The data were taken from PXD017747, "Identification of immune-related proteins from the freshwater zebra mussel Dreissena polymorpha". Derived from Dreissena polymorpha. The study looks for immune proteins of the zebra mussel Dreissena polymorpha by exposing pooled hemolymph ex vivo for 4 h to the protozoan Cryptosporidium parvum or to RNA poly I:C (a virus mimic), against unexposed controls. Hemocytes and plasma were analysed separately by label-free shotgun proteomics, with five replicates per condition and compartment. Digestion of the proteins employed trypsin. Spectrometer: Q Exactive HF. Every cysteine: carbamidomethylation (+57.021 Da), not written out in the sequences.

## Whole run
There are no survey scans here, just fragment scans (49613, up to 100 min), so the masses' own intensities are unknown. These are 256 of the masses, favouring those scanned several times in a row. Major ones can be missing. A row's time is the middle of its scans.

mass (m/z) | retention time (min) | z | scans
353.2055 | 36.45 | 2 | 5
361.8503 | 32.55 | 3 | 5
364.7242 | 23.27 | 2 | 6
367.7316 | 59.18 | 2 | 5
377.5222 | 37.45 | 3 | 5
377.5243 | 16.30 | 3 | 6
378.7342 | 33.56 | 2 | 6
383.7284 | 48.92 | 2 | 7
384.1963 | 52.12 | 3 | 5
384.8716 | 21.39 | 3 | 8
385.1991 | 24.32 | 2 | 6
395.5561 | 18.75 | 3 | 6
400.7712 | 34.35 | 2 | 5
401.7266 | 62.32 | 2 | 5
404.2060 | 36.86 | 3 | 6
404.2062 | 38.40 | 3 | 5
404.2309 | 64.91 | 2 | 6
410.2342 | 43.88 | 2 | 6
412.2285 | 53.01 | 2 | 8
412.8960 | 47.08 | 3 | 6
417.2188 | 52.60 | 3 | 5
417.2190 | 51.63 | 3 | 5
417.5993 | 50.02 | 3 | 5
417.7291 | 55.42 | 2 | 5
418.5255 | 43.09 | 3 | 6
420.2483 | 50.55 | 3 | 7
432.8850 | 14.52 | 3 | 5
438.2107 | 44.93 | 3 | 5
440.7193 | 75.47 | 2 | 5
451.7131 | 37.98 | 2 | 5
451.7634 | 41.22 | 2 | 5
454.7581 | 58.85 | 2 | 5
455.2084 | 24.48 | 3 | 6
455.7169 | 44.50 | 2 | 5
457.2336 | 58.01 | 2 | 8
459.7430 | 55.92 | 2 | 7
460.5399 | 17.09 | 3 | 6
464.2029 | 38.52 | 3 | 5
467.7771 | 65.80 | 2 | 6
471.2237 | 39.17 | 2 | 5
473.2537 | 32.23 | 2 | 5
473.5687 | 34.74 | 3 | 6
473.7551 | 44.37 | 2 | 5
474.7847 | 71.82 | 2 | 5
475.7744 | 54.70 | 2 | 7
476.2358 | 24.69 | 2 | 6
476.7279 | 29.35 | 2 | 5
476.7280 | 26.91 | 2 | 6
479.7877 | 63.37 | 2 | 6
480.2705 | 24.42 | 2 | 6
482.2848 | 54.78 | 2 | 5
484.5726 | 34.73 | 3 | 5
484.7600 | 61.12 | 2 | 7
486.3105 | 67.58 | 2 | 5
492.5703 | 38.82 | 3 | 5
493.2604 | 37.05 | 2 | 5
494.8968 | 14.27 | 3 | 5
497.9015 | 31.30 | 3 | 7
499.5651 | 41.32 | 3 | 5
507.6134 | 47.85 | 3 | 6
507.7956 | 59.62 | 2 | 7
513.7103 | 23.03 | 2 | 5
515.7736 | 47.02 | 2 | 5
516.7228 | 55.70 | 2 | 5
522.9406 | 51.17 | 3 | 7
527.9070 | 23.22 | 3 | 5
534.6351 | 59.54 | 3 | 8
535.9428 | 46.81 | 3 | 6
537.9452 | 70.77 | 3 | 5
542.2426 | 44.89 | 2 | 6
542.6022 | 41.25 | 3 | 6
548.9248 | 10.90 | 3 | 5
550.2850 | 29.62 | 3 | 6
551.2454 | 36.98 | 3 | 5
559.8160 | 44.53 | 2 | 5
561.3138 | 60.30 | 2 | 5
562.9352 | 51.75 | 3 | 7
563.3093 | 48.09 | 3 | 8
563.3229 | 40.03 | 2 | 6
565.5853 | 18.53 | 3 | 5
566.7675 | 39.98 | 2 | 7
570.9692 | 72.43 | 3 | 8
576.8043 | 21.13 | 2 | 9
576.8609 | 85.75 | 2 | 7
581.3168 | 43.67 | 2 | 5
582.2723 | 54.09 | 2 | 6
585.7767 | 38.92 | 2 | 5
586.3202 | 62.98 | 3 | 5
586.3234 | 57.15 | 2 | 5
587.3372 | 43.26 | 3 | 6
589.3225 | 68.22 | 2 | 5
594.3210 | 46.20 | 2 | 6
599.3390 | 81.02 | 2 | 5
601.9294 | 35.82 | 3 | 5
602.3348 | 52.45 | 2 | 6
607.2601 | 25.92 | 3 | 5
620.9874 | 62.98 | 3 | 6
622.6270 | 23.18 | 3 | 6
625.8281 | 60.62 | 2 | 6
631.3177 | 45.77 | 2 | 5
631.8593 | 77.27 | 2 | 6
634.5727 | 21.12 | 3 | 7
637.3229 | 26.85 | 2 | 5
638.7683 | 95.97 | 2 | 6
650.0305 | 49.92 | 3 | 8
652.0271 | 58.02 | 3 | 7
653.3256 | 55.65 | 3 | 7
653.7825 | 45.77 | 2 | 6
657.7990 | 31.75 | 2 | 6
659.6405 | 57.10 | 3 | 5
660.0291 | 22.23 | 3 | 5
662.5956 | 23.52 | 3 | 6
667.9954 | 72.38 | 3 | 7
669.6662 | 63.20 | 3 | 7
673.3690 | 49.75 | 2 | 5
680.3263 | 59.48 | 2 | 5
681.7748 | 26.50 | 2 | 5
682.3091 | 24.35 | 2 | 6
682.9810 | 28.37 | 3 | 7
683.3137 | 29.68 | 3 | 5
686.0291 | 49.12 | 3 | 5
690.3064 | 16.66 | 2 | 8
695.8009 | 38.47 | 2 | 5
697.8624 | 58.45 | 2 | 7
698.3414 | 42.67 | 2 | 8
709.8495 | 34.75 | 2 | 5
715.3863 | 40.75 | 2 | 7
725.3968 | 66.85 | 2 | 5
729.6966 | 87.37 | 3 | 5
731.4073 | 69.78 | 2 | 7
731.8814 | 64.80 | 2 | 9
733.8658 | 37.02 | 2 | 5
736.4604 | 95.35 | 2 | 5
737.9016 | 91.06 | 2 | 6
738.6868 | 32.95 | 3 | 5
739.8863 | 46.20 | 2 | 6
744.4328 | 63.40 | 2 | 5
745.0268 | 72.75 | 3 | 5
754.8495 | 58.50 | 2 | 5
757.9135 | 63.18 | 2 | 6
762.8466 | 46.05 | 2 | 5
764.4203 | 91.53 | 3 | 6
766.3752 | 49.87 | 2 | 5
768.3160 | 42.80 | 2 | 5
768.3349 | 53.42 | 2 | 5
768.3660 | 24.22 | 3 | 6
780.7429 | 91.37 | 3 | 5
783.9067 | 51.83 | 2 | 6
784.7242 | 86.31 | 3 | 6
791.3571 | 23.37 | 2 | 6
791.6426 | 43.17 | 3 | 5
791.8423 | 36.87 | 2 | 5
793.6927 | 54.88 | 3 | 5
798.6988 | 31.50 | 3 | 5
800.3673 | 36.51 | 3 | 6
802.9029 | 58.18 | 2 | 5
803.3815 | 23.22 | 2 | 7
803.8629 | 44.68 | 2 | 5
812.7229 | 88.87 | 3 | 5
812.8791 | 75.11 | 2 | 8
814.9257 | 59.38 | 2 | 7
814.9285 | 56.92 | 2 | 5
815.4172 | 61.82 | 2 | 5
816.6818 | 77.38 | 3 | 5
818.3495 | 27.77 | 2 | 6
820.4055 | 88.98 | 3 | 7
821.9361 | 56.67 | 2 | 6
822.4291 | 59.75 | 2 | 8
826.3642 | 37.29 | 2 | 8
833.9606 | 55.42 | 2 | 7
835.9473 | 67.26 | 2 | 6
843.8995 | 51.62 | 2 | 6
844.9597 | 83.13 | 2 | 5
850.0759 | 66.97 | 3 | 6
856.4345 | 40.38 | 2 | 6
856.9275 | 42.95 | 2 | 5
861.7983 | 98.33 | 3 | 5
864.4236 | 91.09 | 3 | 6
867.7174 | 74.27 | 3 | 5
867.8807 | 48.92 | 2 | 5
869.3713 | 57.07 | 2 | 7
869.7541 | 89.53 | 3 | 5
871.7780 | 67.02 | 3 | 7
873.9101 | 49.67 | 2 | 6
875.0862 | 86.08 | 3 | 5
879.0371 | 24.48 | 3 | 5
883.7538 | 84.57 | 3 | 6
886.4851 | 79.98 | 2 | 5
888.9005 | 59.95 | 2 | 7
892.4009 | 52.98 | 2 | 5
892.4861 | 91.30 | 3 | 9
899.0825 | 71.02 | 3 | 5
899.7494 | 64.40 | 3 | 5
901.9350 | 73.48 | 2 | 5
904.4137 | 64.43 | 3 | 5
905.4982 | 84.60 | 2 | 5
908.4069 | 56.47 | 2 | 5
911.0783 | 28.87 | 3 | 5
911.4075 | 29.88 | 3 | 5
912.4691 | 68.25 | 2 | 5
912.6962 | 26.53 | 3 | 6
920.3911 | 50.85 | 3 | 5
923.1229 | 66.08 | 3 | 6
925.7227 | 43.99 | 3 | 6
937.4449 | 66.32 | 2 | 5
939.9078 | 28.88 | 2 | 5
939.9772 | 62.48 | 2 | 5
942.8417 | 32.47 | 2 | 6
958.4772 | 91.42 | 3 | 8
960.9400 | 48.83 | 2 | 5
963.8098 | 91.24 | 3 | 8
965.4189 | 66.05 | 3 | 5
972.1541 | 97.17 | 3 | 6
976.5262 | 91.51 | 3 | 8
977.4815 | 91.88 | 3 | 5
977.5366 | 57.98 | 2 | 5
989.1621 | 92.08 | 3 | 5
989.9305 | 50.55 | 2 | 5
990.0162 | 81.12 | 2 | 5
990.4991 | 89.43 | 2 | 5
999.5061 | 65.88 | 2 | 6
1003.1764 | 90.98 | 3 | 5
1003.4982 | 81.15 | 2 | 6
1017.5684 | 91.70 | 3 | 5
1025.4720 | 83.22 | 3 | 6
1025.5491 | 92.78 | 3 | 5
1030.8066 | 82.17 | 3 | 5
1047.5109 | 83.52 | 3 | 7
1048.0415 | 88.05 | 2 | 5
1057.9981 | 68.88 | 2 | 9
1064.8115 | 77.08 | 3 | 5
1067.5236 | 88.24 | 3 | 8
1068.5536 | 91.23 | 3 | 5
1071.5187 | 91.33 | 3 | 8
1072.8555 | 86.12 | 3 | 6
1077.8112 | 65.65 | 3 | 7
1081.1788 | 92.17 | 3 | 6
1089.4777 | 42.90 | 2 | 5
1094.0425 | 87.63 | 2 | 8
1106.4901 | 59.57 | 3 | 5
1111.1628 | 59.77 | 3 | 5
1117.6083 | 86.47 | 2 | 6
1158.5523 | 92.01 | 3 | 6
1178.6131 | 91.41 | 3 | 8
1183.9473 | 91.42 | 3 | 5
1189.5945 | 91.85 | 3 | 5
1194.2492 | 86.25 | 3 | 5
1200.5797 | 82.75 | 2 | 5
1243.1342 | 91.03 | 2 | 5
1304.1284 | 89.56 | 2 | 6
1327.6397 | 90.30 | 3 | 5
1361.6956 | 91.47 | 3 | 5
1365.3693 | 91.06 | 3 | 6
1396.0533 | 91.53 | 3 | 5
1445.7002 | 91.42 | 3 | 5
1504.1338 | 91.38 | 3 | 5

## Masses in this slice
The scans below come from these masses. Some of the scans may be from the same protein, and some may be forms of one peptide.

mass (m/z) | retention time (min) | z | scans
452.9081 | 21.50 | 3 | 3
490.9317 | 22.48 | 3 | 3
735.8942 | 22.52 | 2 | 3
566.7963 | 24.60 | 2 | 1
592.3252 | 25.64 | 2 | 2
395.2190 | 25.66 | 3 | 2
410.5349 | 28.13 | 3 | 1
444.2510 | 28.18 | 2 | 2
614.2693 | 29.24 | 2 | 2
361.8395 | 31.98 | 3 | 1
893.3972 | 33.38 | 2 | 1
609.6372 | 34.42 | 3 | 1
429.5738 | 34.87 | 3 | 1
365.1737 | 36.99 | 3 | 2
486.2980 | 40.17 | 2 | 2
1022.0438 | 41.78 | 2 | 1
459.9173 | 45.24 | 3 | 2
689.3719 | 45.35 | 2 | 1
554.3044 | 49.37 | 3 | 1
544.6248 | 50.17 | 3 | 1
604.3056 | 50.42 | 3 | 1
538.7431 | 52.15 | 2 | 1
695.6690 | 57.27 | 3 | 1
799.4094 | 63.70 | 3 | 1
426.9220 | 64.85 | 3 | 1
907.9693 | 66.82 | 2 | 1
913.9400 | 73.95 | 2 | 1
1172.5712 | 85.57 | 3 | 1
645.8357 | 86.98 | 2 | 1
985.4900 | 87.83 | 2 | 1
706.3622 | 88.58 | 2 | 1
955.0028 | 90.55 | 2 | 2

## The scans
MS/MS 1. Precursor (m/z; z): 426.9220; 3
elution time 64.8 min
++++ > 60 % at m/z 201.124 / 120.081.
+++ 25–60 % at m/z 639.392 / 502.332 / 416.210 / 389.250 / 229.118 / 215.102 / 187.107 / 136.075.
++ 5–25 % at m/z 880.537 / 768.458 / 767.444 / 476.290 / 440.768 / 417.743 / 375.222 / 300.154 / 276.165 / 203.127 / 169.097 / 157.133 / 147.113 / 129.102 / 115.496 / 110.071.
Possible identities: {"VDLALQHILTR": 0.99}
Annotated peaks: y2+ at 276.165, y3+ at 389.250, y4+ at 502.332, y5+ at 639.392, y6+ at 767.444, y7+ at 880.537, y7++ at 440.768, y8++ at 476.290, b2+ at 215.102, y6-H2O++ at 375.222, a2+ at 187.107, int(DL-CO) at 201.124, int(DL) at 229.118, int(DLA) at 300.154, imm(H) at 110.071

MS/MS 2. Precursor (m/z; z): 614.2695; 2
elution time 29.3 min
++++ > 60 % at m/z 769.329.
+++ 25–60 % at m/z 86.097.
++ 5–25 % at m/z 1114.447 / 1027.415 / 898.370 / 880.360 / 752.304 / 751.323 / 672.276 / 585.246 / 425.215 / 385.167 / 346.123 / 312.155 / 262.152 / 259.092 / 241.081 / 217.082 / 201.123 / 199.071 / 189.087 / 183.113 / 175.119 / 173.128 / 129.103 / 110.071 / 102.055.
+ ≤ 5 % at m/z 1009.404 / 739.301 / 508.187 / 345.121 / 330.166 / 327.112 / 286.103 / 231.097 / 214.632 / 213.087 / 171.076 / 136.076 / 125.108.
Possible identities: {"LSEEPSCYSR": 0.99}
Annotated peaks: y1+ at 175.119, y2+ at 262.152, y3+ at 425.215, y4+ at 585.246, y5+ at 672.276, y6+ at 769.329, y6++ at 385.167, y7+ at 898.370, y8+ at 1027.415, y9+ at 1114.447, b2+ at 201.123, b3+ at 330.166, y6-H2O+ at 751.323, y6-NH3+ at 752.304, y7-H2O+ at 880.360, y8-H2O+ at 1009.404, b2-H2O+ at 183.113, b3-H2O+ at 312.155, a2+ at 173.128, int(SE-CO) at 189.087, int(SE-H2O) at 199.071, int(SE) at 217.082, int(EE-CO) at 231.097, int(EE-H2O) at 241.081, int(EE) at 259.092, int(PSC-H2O) at 327.112, int(PSC) at 345.121, int(SEE) at 346.123, int(PSCY) at 508.187, imm(L/I) at 86.097, imm(E) at 102.055, imm(Y) at 136.076

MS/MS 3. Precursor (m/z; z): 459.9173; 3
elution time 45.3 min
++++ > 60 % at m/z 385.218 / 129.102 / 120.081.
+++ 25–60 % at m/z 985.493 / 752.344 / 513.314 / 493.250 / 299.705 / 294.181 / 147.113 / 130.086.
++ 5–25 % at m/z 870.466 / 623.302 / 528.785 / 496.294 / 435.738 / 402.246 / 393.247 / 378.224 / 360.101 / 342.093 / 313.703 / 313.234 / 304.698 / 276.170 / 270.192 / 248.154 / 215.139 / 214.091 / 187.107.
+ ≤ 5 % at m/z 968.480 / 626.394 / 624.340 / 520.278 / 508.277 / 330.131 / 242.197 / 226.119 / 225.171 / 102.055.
Possible identities: {"RLDKLEDDVFK": 0.99}
Annotated peaks: y1+ at 147.113, y2+ at 294.181, y3+ at 393.247, y4+ at 508.277, y5+ at 623.302, y6+ at 752.344, b2+ at 270.192, b3+ at 385.218, b4+ at 513.314, b5+ at 626.394, b5++ at 313.703, b6++ at 378.224, b7+ at 870.466, b7++ at 435.738, b8+ at 985.493, b8++ at 493.250, y1-H2O+ at 129.102, y1-NH3+ at 130.086, y2-H2O+ at 276.170, b4-H2O++ at 248.154, b5-H2O++ at 304.698, a2+ at 242.197, int(DDV) at 330.131, int(EDD-H2O) at 342.093, int(EDD) at 360.101, imm(E) at 102.055, imm(F) at 120.081

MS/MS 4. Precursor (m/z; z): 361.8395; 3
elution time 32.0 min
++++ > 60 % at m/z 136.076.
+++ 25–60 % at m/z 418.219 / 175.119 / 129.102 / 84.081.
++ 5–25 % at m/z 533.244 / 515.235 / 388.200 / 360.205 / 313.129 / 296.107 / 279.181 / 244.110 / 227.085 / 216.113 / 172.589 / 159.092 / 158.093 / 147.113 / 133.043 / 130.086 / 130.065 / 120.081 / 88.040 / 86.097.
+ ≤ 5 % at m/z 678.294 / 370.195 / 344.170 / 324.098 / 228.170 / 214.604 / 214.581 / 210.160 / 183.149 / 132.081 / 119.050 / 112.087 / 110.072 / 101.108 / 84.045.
Possible identities: {"KVCYDGWR": 0.99}
Annotated peaks: y1+ at 175.119, y3+ at 418.219, y4+ at 533.244, b2+ at 228.170, b3+ at 388.200, y1-NH3+ at 158.093, y2-NH3+ at 344.170, y2-NH3++ at 172.589, y4-H2O+ at 515.235, y5-H2O+ at 678.294, b2-H2O+ at 210.160, a1+ at 101.108, a3+ at 360.205, int(CY-CO) at 296.107, int(CY) at 324.098, imm(K-NH3) at 84.081, imm(D) at 88.040, imm(R-NH3) at 112.087, imm(C(cam)) at 133.043, imm(Y) at 136.076, imm(W) at 159.092

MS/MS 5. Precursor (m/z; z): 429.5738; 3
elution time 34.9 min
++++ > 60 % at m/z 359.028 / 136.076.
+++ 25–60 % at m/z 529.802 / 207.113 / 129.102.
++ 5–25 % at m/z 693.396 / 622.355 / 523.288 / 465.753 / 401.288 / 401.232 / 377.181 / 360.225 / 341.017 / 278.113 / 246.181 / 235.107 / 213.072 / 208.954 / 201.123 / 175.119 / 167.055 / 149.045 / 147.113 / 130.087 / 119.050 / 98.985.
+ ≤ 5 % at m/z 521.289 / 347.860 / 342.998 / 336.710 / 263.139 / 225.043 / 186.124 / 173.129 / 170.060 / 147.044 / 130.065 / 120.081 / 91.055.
Possible identities: {"DLKEERDLIR": 0.99}
Annotated peaks: y1+ at 175.119, y3+ at 401.288, y5++ at 336.710, y6++ at 401.232, y7++ at 465.753, y8++ at 529.802, y8-NH3++ at 521.289, a2+ at 201.123
Probable co-eluting peptide: YAVYNVK/2 at m/z 428.73, with y1+ at 147.113, b2+ at 235.107, y2+ at 246.181, y3+ at 360.225, y4+ at 523.288, y5+ at 622.355, y6+ at 693.396

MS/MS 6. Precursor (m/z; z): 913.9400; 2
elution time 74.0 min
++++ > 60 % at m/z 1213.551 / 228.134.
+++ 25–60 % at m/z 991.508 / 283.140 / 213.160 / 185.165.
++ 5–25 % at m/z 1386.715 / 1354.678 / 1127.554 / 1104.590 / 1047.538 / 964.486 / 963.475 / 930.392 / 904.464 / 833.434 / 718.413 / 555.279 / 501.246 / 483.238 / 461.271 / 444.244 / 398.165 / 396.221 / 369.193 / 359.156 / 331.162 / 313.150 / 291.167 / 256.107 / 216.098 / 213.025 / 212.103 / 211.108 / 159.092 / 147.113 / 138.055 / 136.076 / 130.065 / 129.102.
Possible identities: {"VQWSLPSVSCQSFSSK": 0.90}
Annotated peaks: y1+ at 147.113, y5+ at 555.279, y8+ at 930.392, y11+ at 1213.551, b2+ at 228.134, b4+ at 501.246, y1-H2O+ at 129.102, b2-NH3+ at 211.108, b4-H2O+ at 483.238, imm(W) at 159.092
Probable co-eluting peptide: VLLDPNALSADGTVAVSGK/2 at m/z 914.00, with b2+ at 213.160, y3+ at 291.167, y5+ at 461.271, y8+ at 718.413, y9+ at 833.434, y11+ at 991.508, y12+ at 1104.590, y15+ at 1386.715

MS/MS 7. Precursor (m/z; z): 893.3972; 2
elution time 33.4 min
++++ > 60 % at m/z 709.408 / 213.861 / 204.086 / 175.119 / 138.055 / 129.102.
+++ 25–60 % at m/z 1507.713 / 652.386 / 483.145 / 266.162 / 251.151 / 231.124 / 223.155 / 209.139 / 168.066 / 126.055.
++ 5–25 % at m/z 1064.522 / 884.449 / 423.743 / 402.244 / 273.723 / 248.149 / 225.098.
Possible identities: unassigned

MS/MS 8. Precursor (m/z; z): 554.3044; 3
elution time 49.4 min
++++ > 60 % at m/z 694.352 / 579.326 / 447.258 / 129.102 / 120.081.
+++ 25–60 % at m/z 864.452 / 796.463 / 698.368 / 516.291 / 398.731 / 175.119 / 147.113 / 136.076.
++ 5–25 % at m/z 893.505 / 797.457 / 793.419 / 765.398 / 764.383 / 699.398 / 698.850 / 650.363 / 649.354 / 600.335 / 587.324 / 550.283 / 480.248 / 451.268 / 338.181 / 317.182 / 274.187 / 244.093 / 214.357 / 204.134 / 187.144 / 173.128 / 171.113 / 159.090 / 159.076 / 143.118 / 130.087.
Possible identities: {"VAKNEVGVAVDGALYR": 0.99}
Annotated peaks: y1+ at 175.119, y2+ at 338.181, y3+ at 451.268, y5+ at 579.326, y6+ at 694.352, y7+ at 793.419, y8+ at 864.452, b2+ at 171.113, b8+ at 797.457, a2+ at 143.118, int(DGA) at 244.093, imm(Y) at 136.076

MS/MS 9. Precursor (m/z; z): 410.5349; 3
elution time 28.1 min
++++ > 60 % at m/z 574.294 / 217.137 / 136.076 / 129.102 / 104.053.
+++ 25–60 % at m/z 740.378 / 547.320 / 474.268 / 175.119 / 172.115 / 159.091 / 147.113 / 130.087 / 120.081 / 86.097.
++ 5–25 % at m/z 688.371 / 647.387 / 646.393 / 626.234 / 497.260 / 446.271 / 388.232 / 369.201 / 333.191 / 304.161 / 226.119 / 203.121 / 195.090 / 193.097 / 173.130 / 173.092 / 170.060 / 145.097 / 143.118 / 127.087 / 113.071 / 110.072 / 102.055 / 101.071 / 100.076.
Possible identities: {"AGMMVGSVQGHR": 0.90}
Annotated peaks: y1+ at 175.119, y3+ at 369.201, y4+ at 497.260, y7+ at 740.378, a2+ at 101.071, imm(M) at 104.053, imm(H) at 110.072

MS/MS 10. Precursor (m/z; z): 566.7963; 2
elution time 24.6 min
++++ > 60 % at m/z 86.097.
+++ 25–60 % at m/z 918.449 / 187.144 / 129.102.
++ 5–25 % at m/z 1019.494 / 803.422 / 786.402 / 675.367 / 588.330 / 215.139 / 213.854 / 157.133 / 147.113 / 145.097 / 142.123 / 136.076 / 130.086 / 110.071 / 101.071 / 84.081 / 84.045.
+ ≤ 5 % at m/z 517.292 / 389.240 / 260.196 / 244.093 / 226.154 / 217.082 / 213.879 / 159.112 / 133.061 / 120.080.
Possible identities: {"ITDQSAQEIK": 0.99}
Annotated peaks: y1+ at 147.113, y2+ at 260.196, y3+ at 389.240, y4+ at 517.292, y5+ at 588.330, y6+ at 675.367, y7+ at 803.422, y8+ at 918.449, y9+ at 1019.494, b2+ at 215.139, y1-H2O+ at 129.102, y1-NH3+ at 130.086, y7-NH3+ at 786.402, a2+ at 187.144, int(TD) at 217.082, int(DQ) at 244.093, imm(E-H2O) at 84.045, imm(K-NH3) at 84.081, imm(L/I) at 86.097, imm(Q) at 101.071

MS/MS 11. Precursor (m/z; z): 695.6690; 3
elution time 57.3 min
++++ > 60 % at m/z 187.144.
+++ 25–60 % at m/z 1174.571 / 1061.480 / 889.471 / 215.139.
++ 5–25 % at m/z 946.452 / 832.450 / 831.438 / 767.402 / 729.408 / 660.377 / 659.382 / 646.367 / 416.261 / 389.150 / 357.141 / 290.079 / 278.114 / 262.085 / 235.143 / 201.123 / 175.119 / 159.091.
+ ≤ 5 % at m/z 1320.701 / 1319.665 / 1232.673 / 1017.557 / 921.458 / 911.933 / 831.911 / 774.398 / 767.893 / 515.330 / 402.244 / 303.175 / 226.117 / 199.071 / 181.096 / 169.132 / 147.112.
Possible identities: {"VYCEVDSTNKGWMVIQR": 0.99}
Annotated peaks: y1+ at 175.119, y2+ at 303.175, y3+ at 416.261, y4+ at 515.330, y5+ at 646.367, y6+ at 832.450, y7+ at 889.471, y8+ at 1017.557, y10+ at 1232.673, y11+ at 1319.665, y13++ at 767.402, y14++ at 831.911, y15++ at 911.933, a2+ at 235.143, int(CEV) at 389.150, imm(W) at 159.091

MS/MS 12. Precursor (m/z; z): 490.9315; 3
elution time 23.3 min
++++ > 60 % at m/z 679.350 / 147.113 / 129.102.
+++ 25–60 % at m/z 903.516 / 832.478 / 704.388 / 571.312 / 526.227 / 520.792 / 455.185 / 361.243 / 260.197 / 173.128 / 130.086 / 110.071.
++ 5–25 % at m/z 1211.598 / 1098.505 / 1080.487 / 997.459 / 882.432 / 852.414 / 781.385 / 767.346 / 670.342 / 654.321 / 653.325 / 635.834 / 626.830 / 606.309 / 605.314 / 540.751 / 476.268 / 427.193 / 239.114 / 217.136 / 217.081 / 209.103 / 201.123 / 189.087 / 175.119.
Possible identities: {"ISETHAKVEDTLK": 0.99}
Annotated peaks: y1+ at 147.113, y2+ at 260.197, y3+ at 361.243, y4+ at 476.268, y5+ at 605.314, y6+ at 704.388, y7+ at 832.478, y8+ at 903.516, y9++ at 520.792, y10++ at 571.312, y11++ at 635.834, y12++ at 679.350, b2+ at 201.123, b11+ at 1211.598, y1-H2O+ at 129.102, y1-NH3+ at 130.086, y11-H2O++ at 626.830, y12-H2O++ at 670.342, b12-NH3++ at 654.321, a2+ at 173.128, int(SE-CO) at 189.087, int(HA) at 209.103, int(SE) at 217.081, int(TH) at 239.114, int(SETH) at 455.185, imm(H) at 110.071

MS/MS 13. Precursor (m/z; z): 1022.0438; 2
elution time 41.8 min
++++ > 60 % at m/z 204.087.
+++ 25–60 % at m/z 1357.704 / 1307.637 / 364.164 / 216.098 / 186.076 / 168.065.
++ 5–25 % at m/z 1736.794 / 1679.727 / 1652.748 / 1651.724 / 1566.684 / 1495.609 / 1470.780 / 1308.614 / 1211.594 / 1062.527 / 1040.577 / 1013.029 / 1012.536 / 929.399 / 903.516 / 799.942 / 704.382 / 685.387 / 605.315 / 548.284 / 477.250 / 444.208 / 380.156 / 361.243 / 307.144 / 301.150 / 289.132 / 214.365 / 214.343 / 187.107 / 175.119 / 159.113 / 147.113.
Possible identities: {"NTLDKISETHAKVEDTLK at M+1": 0.99}
Annotated peaks: y1+ at 147.113, y3+ at 361.243, y5+ at 605.315, y6+ at 704.382, y8+ at 903.516, y9+ at 1040.577, y12+ at 1357.704, y13+ at 1470.780, y14++ at 799.942, b2+ at 216.098, b4+ at 444.208, b6+ at 685.387, prec-H2O++ at 1012.536, prec-NH3++ at 1013.029

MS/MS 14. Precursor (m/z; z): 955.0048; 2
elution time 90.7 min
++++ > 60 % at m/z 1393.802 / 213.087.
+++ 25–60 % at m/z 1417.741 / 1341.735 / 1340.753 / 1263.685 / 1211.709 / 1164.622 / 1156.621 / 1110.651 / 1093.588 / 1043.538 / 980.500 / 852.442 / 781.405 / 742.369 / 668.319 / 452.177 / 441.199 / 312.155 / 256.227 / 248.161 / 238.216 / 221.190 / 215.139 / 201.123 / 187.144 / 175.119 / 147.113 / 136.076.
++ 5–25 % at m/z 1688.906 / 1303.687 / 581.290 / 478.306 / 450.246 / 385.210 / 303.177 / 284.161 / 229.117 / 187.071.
Possible identities: {"DLIREDISTLFNMLTK": 0.99}
Annotated peaks: y1+ at 147.113, y2+ at 248.161, b2+ at 229.117, b6+ at 742.369, b9+ at 1043.538, b10+ at 1156.621, b11+ at 1303.687, b12+ at 1417.741, a2+ at 201.123

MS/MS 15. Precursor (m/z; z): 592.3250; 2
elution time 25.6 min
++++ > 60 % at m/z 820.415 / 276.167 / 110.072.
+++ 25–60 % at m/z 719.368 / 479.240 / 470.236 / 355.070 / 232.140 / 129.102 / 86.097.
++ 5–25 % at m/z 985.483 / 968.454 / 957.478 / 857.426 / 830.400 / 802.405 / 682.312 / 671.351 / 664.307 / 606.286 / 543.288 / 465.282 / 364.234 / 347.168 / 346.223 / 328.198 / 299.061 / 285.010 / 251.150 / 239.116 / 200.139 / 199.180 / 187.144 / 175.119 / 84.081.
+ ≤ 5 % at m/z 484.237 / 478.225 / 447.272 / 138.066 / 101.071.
Possible identities: {"LLHTIQSDTR": 0.99}
Annotated peaks: y1+ at 175.119, y2+ at 276.167, y4+ at 478.225, y5+ at 606.286, y6+ at 719.368, y7+ at 820.415, y8+ at 957.478, y8++ at 479.240, b3+ at 364.234, b4+ at 465.282, y7-H2O+ at 802.405, y8-H2O++ at 470.236, b3-H2O+ at 346.223, b4-H2O+ at 447.272, a2+ at 199.180, int(HT) at 239.116, int(LH) at 251.150, imm(L/I) at 86.097, imm(Q) at 101.071, imm(H) at 110.072

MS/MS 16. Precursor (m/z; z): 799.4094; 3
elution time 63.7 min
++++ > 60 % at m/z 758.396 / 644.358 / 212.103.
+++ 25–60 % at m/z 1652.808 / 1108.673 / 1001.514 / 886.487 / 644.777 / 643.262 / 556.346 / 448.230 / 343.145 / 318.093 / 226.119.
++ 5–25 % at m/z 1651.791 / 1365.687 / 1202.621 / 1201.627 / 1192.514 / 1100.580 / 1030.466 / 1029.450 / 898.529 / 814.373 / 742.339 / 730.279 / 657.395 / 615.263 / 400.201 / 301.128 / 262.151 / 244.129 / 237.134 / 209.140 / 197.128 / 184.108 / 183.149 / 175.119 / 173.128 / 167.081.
Possible identities: {"SDDLKDGSFAHDPIQLTPQALK": 0.60, "anything else": 0.40}
Annotated peaks: y5+ at 556.346, y6+ at 657.395, y8+ at 898.529, y10+ at 1108.673, b3+ at 318.093, b12++ at 644.777

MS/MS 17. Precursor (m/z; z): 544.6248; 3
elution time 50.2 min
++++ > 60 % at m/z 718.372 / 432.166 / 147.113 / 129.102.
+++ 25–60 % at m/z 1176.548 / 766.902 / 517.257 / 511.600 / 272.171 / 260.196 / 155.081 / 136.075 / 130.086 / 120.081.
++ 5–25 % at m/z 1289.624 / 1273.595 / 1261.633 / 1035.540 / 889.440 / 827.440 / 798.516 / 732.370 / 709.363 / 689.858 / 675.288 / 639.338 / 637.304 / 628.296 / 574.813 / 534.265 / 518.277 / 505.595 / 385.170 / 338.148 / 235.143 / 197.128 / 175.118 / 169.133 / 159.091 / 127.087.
Possible identities: {"VPGTEIFRPCSGAIK": 0.99}
Annotated peaks: y1+ at 147.113, y2+ at 260.196, y7+ at 732.370, y9+ at 1035.540, y9++ at 518.277, y10++ at 574.813, y11++ at 639.338, y12++ at 689.858, y13++ at 718.372, y14++ at 766.902, y14+++ at 511.600, b2+ at 197.128, y1-H2O+ at 129.102, y1-NH3+ at 130.086, y13-H2O++ at 709.363, a2+ at 169.133, int(PG-CO) at 127.087, int(PG) at 155.081, int(PGTE) at 385.170, imm(F) at 120.081

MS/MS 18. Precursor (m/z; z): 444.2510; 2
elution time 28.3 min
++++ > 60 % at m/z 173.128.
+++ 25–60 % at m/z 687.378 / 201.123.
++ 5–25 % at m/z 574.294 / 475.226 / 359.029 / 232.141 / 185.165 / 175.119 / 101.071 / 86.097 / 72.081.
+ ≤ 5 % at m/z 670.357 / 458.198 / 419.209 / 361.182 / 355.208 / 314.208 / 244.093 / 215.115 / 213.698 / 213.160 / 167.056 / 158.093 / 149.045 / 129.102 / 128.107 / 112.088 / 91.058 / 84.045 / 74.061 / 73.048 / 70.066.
Possible identities: {"TVLVNEGR": 0.99}
Annotated peaks: y1+ at 175.119, y2+ at 232.141, y3+ at 361.182, y4+ at 475.226, y5+ at 574.294, y6+ at 687.378, b2+ at 201.123, b3+ at 314.208, y1-NH3+ at 158.093, y2-NH3+ at 215.115, y4-NH3+ at 458.198, y6-NH3+ at 670.357, a1+ at 74.061, a2+ at 173.128, int(VL-CO) at 185.165, int(VL) at 213.160, int(NE) at 244.093, imm(V) at 72.081, imm(E-H2O) at 84.045, imm(L/I) at 86.097, imm(R-NH3) at 112.088

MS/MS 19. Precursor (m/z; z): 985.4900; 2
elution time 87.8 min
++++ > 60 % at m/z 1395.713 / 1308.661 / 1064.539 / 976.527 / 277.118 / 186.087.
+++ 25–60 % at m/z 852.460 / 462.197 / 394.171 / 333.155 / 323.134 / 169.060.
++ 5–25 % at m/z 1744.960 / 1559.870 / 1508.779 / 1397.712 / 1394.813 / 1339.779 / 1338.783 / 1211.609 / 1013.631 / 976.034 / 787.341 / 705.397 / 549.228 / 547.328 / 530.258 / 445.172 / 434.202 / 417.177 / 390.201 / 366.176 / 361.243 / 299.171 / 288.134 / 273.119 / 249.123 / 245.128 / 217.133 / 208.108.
Possible identities: {"GQFEISPFPDFGTWTIK": 0.75, "anything else": 0.25}
Annotated peaks: y3+ at 361.243, y4+ at 547.328, y6+ at 705.397, y7+ at 852.460, y9+ at 1064.539, y10+ at 1211.609, y11+ at 1308.661, y13+ at 1508.779, b2+ at 186.087, b3+ at 333.155, b4+ at 462.197, b2-NH3+ at 169.060, b4-NH3+ at 445.172, a4+ at 434.202, int(PF-CO) at 217.133, int(PF) at 245.128, int(FE-CO) at 249.123, int(FE) at 277.118, int(TW) at 288.134, int(FEI) at 390.201, int(PDFG) at 417.177

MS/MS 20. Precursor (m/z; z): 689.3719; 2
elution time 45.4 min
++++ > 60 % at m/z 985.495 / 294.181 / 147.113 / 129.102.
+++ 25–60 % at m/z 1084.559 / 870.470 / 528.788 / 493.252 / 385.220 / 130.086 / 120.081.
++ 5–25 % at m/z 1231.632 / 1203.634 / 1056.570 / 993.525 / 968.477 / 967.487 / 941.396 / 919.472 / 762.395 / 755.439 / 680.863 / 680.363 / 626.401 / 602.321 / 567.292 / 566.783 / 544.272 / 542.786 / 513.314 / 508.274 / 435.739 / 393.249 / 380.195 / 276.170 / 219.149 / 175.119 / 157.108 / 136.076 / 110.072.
The same neutral mass as scan 3, in a different charge state and at about the same time. Shared peaks include that scan's b7+, b7++, b8+, b8++, y1+, y2+, y3+ and y4+.
Possible identities: {"RLDKLEDDVFK": 0.99}
Annotated peaks: y1+ at 147.113, y2+ at 294.181, y3+ at 393.249, y4+ at 508.274, y8+ at 993.525, b3+ at 385.220, b4+ at 513.314, b5+ at 626.401, b6+ at 755.439, b7+ at 870.470, b7++ at 435.739, b8+ at 985.495, b8++ at 493.252, b9+ at 1084.559, b9++ at 542.786, b10+ at 1231.632, y1-H2O+ at 129.102, y1-NH3+ at 130.086, y2-H2O+ at 276.170, y10-H2O+ at 1203.634, y10-H2O++ at 602.321, b8-H2O+ at 967.487, b8-NH3+ at 968.477, a9+ at 1056.570, prec-H2O++ at 680.363, prec-NH3++ at 680.863, imm(F) at 120.081

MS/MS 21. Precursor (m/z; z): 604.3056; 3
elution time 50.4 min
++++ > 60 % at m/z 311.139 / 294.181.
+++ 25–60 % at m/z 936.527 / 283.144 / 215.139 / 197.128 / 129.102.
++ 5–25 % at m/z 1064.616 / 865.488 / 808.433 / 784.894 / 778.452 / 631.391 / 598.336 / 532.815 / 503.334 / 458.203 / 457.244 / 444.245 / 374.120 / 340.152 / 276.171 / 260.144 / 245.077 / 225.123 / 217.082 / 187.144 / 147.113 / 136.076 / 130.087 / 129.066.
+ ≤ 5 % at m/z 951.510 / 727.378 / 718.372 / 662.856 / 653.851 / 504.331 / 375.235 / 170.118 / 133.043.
Possible identities: {"EIDEEMKASFQSLRK": 0.75, "anything else": 0.25}
Annotated peaks: y1+ at 147.113, y4+ at 503.334, y5+ at 631.391, y6+ at 778.452, y7+ at 865.488, y8+ at 936.527, y9+ at 1064.616, y9++ at 532.815, y10++ at 598.336, y11++ at 662.856, y12++ at 727.378, y13++ at 784.894, y1-H2O+ at 129.102, y1-NH3+ at 130.087, y11-H2O++ at 653.851, y12-H2O++ at 718.372, b2-H2O+ at 225.123, b3-H2O+ at 340.152, a2+ at 215.139, int(DEE) at 374.120

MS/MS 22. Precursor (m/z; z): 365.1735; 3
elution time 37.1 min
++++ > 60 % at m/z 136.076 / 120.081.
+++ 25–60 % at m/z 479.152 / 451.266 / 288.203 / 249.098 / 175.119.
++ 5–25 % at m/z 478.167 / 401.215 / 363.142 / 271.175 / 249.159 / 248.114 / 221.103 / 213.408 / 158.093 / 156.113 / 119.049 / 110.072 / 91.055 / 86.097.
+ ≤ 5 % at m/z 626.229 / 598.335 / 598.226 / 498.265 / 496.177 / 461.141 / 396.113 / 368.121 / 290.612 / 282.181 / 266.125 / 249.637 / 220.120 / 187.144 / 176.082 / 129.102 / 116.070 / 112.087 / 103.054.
Possible identities: {"QHDDFYLR": 0.99}
Annotated peaks: y1+ at 175.119, y2+ at 288.203, y3+ at 451.266, y4+ at 598.335, b2+ at 266.125, b4+ at 496.177, y1-NH3+ at 158.093, y2-NH3+ at 271.175, b2-H2O+ at 248.114, b2-NH3+ at 249.098, b3-H2O+ at 363.142, b4-H2O+ at 478.167, b4-NH3+ at 479.152, int(HDD) at 368.121, imm(L/I) at 86.097, imm(H) at 110.072, imm(R-NH3) at 112.087, imm(F) at 120.081, imm(Y) at 136.076

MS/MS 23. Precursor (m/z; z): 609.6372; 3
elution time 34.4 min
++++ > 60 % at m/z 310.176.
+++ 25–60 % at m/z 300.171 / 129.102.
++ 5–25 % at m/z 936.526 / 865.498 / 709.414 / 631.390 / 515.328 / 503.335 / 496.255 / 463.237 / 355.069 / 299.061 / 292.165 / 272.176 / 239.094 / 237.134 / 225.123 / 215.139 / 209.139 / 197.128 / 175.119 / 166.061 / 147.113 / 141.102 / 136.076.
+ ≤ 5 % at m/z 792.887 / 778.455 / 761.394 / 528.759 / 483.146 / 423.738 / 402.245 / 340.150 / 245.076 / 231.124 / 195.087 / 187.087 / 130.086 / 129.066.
Possible identities: {"EIDEEM(+15.99)KASFQSLRK": 0.75, "anything else": 0.25}
Annotated peaks: y1+ at 147.113, y4+ at 503.335, y5+ at 631.390, y6+ at 778.455, y7+ at 865.498, y8+ at 936.526, y13++ at 792.887, y1-H2O+ at 129.102, y1-NH3+ at 130.086, b2-H2O+ at 225.123, b3-H2O+ at 340.150, a2+ at 215.139

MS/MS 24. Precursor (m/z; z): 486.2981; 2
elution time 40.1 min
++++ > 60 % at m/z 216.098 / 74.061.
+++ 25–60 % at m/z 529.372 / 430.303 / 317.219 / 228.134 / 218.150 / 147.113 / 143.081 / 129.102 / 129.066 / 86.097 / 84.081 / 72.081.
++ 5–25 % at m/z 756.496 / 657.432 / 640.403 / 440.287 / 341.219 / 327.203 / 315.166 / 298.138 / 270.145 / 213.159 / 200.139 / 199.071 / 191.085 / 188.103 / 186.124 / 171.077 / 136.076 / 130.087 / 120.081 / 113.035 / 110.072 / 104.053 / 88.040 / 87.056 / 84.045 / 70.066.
Possible identities: {"TNVQVLVAK": 0.99}
Annotated peaks: y1+ at 147.113, y2+ at 218.150, y3+ at 317.219, y4+ at 430.303, y5+ at 529.372, y6+ at 657.432, y7+ at 756.496, b2+ at 216.098, b3+ at 315.166, y1-H2O+ at 129.102, y1-NH3+ at 130.087, y2-H2O+ at 200.139, y6-NH3+ at 640.403, b2-NH3+ at 199.071, b3-NH3+ at 298.138, a1+ at 74.061, a2+ at 188.103, int(VL) at 213.159, int(VQ) at 228.134, int(VQV) at 327.203, int(QVL) at 341.219, int(VQVL) at 440.287, imm(V) at 72.081, imm(Q-NH3) at 84.045, imm(K-NH3) at 84.081, imm(L/I) at 86.097, imm(N) at 87.056

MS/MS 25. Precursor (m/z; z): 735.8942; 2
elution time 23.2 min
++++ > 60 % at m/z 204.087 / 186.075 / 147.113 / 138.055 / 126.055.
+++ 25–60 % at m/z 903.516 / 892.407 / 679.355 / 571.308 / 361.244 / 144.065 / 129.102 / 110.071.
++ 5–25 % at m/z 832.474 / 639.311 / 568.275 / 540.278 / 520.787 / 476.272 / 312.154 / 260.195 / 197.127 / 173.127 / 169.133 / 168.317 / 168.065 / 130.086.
Same neutral mass as scan 12, in a different charge state and at about the same time. The peaks in common include scan 12's y2+, y3+, y4+, y7+, y8+, y9++, y10++ and y12++.
Possible identities: {"ISETHAKVEDTLK": 0.99}
Annotated peaks: y1+ at 147.113, y2+ at 260.195, y3+ at 361.244, y4+ at 476.272, y7+ at 832.474, y8+ at 903.516, y9++ at 520.787, y10++ at 571.308, y12++ at 679.355, b5+ at 568.275, b6+ at 639.311, y1-H2O+ at 129.102, y1-NH3+ at 130.086, b3-H2O+ at 312.154, a2+ at 173.127, a5+ at 540.278, imm(H) at 110.071

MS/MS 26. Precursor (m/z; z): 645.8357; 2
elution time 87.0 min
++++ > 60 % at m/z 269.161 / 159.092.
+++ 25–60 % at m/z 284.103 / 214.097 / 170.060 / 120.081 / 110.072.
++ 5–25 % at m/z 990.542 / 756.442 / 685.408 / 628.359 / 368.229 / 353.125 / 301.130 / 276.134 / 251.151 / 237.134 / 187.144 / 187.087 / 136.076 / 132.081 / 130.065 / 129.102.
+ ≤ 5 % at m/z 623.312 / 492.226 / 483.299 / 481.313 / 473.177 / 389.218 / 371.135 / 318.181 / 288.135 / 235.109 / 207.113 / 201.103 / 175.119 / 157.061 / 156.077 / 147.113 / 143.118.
Possible identities: {"WNSFAGFLVHL": 0.99}
Annotated peaks: y2+ at 269.161, y3+ at 368.229, y4+ at 481.313, y6+ at 685.408, y7+ at 756.442, y9+ at 990.542, b2+ at 301.130, y2-H2O+ at 251.151, b2-NH3+ at 284.103, b3-NH3+ at 371.135, int(SF-CO) at 207.113, int(SF) at 235.109, int(VH) at 237.134, int(FAG) at 276.134, int(GFL) at 318.181, int(AGFL) at 389.218, imm(H) at 110.072, imm(F) at 120.081, imm(W) at 159.092

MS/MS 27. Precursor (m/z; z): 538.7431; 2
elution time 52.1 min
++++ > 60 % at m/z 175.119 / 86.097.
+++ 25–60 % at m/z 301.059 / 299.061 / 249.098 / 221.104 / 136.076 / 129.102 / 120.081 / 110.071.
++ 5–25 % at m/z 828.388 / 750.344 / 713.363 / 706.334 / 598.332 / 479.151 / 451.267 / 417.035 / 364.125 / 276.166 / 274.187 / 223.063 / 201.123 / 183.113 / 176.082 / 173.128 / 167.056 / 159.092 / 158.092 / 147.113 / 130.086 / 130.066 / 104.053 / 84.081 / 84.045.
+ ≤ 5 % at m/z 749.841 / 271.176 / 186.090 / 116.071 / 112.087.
Against scan 22, this peptide measures about 17.03 Da lighter. Shared peaks include that scan's y1+, y3+ and y4+. Moved by the same mass: that scan's b2+ to 249.098, b4+ to 479.151.
Possible identities: {"(-17.03)-QHDDFYLR": 0.99}
Annotated peaks: y1+ at 175.119, y3+ at 451.267, y4+ at 598.332, y5+ at 713.363, y6+ at 828.388, b2+ at 249.098, b3+ at 364.125, b4+ at 479.151, y1-NH3+ at 158.092, y2-NH3+ at 271.176, a1+ at 84.045, a2+ at 221.104, imm(L/I) at 86.097, imm(H) at 110.071, imm(R-NH3) at 112.087, imm(F) at 120.081, imm(Y) at 136.076

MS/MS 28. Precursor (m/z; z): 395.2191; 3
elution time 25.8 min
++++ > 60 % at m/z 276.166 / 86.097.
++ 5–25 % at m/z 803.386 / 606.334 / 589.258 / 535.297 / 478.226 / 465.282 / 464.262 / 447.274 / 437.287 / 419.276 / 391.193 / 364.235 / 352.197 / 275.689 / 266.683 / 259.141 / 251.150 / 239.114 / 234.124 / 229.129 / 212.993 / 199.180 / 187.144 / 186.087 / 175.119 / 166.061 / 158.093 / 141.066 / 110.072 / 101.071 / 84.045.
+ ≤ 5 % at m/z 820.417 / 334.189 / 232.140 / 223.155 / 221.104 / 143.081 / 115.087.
Same neutral mass as scan 15, at another charge and at about the same time. The peaks in common include scan 15's b3+, b4+, y1+, y2+, y4+ and y7+.
Possible identities: {"LLHTIQSDTR": 0.90, "LHLTIQSDTR": 0.05}
Annotated peaks, taking the likeliest candidate: y1+ at 175.119, y2+ at 276.166, y3+ at 391.193, y4+ at 478.226, y7+ at 820.417, b3+ at 364.235, b4+ at 465.282, y1-NH3+ at 158.093, y2-NH3+ at 259.141, y5-NH3+ at 589.258, y7-NH3+ at 803.386, b4-H2O+ at 447.274, a2+ at 199.180, a4+ at 437.287, int(HT-H2O) at 221.104, int(LH-CO) at 223.155, int(HT) at 239.114, int(LH) at 251.150, int(LHT-H2O) at 334.189, int(LHT) at 352.197, imm(Q-NH3) at 84.045, imm(L/I) at 86.097, imm(Q) at 101.071, imm(H) at 110.072
Probable co-eluting peptide: GGAAAFAAR/2 at m/z 396.21, with b3+ at 186.087, y4+ at 464.262, y5+ at 535.297, y6+ at 606.334

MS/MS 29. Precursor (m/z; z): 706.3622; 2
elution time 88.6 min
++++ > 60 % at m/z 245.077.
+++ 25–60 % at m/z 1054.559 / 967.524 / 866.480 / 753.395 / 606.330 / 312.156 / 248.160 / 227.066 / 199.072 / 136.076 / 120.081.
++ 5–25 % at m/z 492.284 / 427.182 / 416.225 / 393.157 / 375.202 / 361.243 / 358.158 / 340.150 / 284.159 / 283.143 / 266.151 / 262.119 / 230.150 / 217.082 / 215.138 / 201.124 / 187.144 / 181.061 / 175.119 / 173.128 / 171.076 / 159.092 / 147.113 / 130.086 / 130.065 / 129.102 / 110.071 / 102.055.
Against scan 14, the neutral mass is about 497.29 Da lighter. The peaks in common include scan 14's y1+ and y2+. Moved by the same mass: that scan's b6+ to 245.077 (b2+ here).
Possible identities: {"EDISTLFNMLTK": 0.99}
Annotated peaks: y1+ at 147.113, y2+ at 248.160, y3+ at 361.243, y4+ at 492.284, y5+ at 606.330, y6+ at 753.395, y7+ at 866.480, y8+ at 967.524, y9+ at 1054.559, b2+ at 245.077, b3+ at 358.158, y1-H2O+ at 129.102, y1-NH3+ at 130.086, y2-H2O+ at 230.150, b2-H2O+ at 227.066, b3-H2O+ at 340.150, b4-H2O+ at 427.182, a1+ at 102.055, a2+ at 217.082, int(IS-CO) at 173.128, int(TL-CO) at 187.144, int(IS) at 201.124, int(TL) at 215.138, int(FN) at 262.119, int(LFN) at 375.202, int(FNM) at 393.157, imm(F) at 120.081

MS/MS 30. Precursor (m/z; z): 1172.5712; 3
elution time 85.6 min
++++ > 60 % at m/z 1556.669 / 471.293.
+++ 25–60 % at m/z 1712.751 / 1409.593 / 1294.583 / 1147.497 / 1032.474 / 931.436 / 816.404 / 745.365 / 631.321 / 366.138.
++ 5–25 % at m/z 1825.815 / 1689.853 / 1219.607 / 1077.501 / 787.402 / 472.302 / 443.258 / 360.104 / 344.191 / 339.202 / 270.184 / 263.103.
Possible identities: {"VTGGKPLQFGNTFGDAVLGVFDFDTDANCPQVK at M+1": 0.90}
Annotated peaks: y4+ at 471.293, y5+ at 631.321, y6+ at 745.365, y7+ at 816.404, y8+ at 931.436, y9+ at 1032.474, y10+ at 1147.497, y11+ at 1294.583, y12+ at 1409.593, y13+ at 1556.669, y15+ at 1712.751, y16+ at 1825.815, b5+ at 443.258, b17+ at 1689.853, int(FD) at 263.103, int(PLQ) at 339.202, int(TGGK) at 344.191

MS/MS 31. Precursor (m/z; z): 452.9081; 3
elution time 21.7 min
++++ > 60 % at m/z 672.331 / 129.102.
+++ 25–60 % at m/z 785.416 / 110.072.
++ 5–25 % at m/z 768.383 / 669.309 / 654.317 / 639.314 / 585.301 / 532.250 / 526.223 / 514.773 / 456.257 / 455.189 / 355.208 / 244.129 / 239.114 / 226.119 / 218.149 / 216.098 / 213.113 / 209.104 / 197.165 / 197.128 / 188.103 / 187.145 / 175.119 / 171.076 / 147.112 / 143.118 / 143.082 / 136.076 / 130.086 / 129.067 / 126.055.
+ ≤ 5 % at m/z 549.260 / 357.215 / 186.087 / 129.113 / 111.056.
Possible identities: {"NTLDKISETHAK": 0.99}
Annotated peaks: y1+ at 147.112, y2+ at 218.149, y3+ at 355.208, y4+ at 456.257, y5+ at 585.301, y6+ at 672.331, y7+ at 785.416, y9++ at 514.773, b2+ at 216.098, y1-H2O+ at 129.102, y1-NH3+ at 130.086, y6-H2O+ at 654.317, y7-NH3+ at 768.383, a2+ at 188.103, int(HA) at 209.104, int(TH) at 239.114, int(DK) at 244.129, int(LDK) at 357.215, int(SETH) at 455.189, imm(H) at 110.072

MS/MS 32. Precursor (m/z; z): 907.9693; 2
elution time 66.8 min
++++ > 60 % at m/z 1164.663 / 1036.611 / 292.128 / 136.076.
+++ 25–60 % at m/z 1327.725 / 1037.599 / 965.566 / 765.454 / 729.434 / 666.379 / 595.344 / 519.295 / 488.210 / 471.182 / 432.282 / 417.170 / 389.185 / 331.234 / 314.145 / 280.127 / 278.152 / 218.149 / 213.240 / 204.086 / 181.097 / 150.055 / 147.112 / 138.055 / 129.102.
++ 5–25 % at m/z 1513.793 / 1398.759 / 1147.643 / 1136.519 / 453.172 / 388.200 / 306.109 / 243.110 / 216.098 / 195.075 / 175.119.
Possible identities: {"SSQNAYQATVVAYTLAK": 0.99}
Annotated peaks: y1+ at 147.112, y2+ at 218.149, y3+ at 331.234, y4+ at 432.282, y5+ at 595.344, y6+ at 666.379, y7+ at 765.454, y9+ at 965.566, y10+ at 1036.611, y11+ at 1164.663, y12+ at 1327.725, y13+ at 1398.759, b4+ at 417.170, b5+ at 488.210, y1-H2O+ at 129.102, y11-NH3+ at 1147.643, b5-NH3+ at 471.182, int(SQ) at 216.098, int(QN) at 243.110, int(YQ) at 292.128, int(QNA) at 314.145, imm(Y) at 136.076

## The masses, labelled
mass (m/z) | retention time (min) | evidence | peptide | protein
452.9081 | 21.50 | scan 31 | NTLDKISETHAK | C1q domain-containing protein (A0A9D4B8K0)
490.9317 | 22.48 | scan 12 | ISETHAKVEDTLK | C1q domain-containing protein (A0A9D4B8K0)
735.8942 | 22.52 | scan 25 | ISETHAKVEDTLK | C1q domain-containing protein (A0A9D4B8K0)
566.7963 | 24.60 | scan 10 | ITDQSAQEIK | Uncharacterized protein (A0A9D4S6R4)
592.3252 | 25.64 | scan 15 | LLHTIQSDTR | Fibrinogen C-terminal domain-containing protein (A0A9D4IXW7)
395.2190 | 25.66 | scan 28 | LLHTIQSDTR | Fibrinogen C-terminal domain-containing protein (A0A9D4IXW7)
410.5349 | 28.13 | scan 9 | AGMMVGSVQGHR | a variant or close relative of Cornifelin (A0A9D4CPW3)
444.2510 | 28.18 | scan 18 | TVLVNEGR | C1q domain-containing protein (A0A9D4B8K0)
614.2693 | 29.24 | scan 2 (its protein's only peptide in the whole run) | LSEEPSCYSR | Uncharacterized protein (A0A9D4LVZ1) (rests on one peptide)
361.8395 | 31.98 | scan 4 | KVCYDGWR | Short-chain collagen C4 (A0A9D4LP99)
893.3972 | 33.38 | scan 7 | unlabelled | -
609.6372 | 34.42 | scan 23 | EIDEEM(+15.99)KASFQSLRK (uncertain) | -
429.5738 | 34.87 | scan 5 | DLKEERDLIR | Fibrinogen C-terminal domain-containing protein (A0A9D4IXW7)
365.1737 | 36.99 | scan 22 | QHDDFYLR | Fibrinogen C-terminal domain-containing protein (A0A9D4IXW7)
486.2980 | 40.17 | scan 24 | TNVQVLVAK | C1q domain-containing protein (A0A9D4B8K0)
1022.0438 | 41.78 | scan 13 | NTLDKISETHAKVEDTLK at M+1 | C1q domain-containing protein (A0A9D4B8K0)
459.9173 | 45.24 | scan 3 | RLDKLEDDVFK | Fibrinogen C-terminal domain-containing protein (A0A9D4IXW7)
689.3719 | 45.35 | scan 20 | RLDKLEDDVFK | Fibrinogen C-terminal domain-containing protein (A0A9D4IXW7)
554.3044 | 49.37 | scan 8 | VAKNEVGVAVDGALYR | Phosphotransferase (A0A9D3YWT8)
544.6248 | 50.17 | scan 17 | VPGTEIFRPCSGAIK | Tyrosinase copper-binding domain-containing protein (A0A9D4E7C8)
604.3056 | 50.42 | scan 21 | EIDEEMKASFQSLRK (uncertain) | -
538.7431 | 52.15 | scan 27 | (-17.03)-QHDDFYLR | Fibrinogen C-terminal domain-containing protein (A0A9D4IXW7)
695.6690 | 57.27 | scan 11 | VYCEVDSTNKGWMVIQR | Fibrinogen C-terminal domain-containing protein (A0A9D4IXW7)
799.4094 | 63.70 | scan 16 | SDDLKDGSFAHDPIQLTPQALK (uncertain) | Integrin beta (A0A9D4HFH2), if the peptide is right
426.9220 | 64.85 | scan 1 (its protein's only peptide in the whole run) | VDLALQHILTR | VWFA domain-containing protein (A0A9D4NBR2) (rests on one peptide)
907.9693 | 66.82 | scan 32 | SSQNAYQATVVAYTLAK | Uncharacterized protein (A0A9D4EC12)
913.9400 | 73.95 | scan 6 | VQWSLPSVSCQSFSSK | Uncharacterized protein (A0A9D4S6R4)
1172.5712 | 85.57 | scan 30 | VTGGKPLQFGNTFGDAVLGVFDFDTDANCPQVK at M+1 | Tyrosinase copper-binding domain-containing protein (A0A9D4E7C8)
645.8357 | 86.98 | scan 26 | WNSFAGFLVHL | C1q domain-containing protein (A0A9D4B8K0)
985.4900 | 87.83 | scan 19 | GQFEISPFPDFGTWTIK (uncertain) | -
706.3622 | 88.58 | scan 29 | EDISTLFNMLTK | Fibrinogen C-terminal domain-containing protein (A0A9D4IXW7)
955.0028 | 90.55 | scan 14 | DLIREDISTLFNMLTK | Fibrinogen C-terminal domain-containing protein (A0A9D4IXW7)

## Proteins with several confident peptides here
- Scans 3, 5, 11, 14, 15, 20, 22, 27, 28 and 29: 7 peptides of Fibrinogen C-terminal domain-containing protein (DPMN_145830, A0A9D4IXW7). These scans cover residues 4-14, 37-58, 115-122, 212-221 and 299-315 of its 485 residues.
- Scans 6 and 10: 2 peptides of Uncharacterized protein (DPMN_018846, A0A9D4S6R4). These scans cover residues 29-44 and 69-78 of its 162 residues.
- Scans 12, 13, 18, 24, 25, 26 and 31: 6 peptides of C1q domain-containing protein (DPMN_192645, A0A9D4B8K0). These scans cover residues 46-63, 110-118, 159-166 and 254-264 of its 264 residues.
- Scans 17 and 30: 2 peptides of Tyrosinase copper-binding domain-containing protein (DPMN_175475, A0A9D4E7C8). These scans cover residues 609-656 of its 785 residues.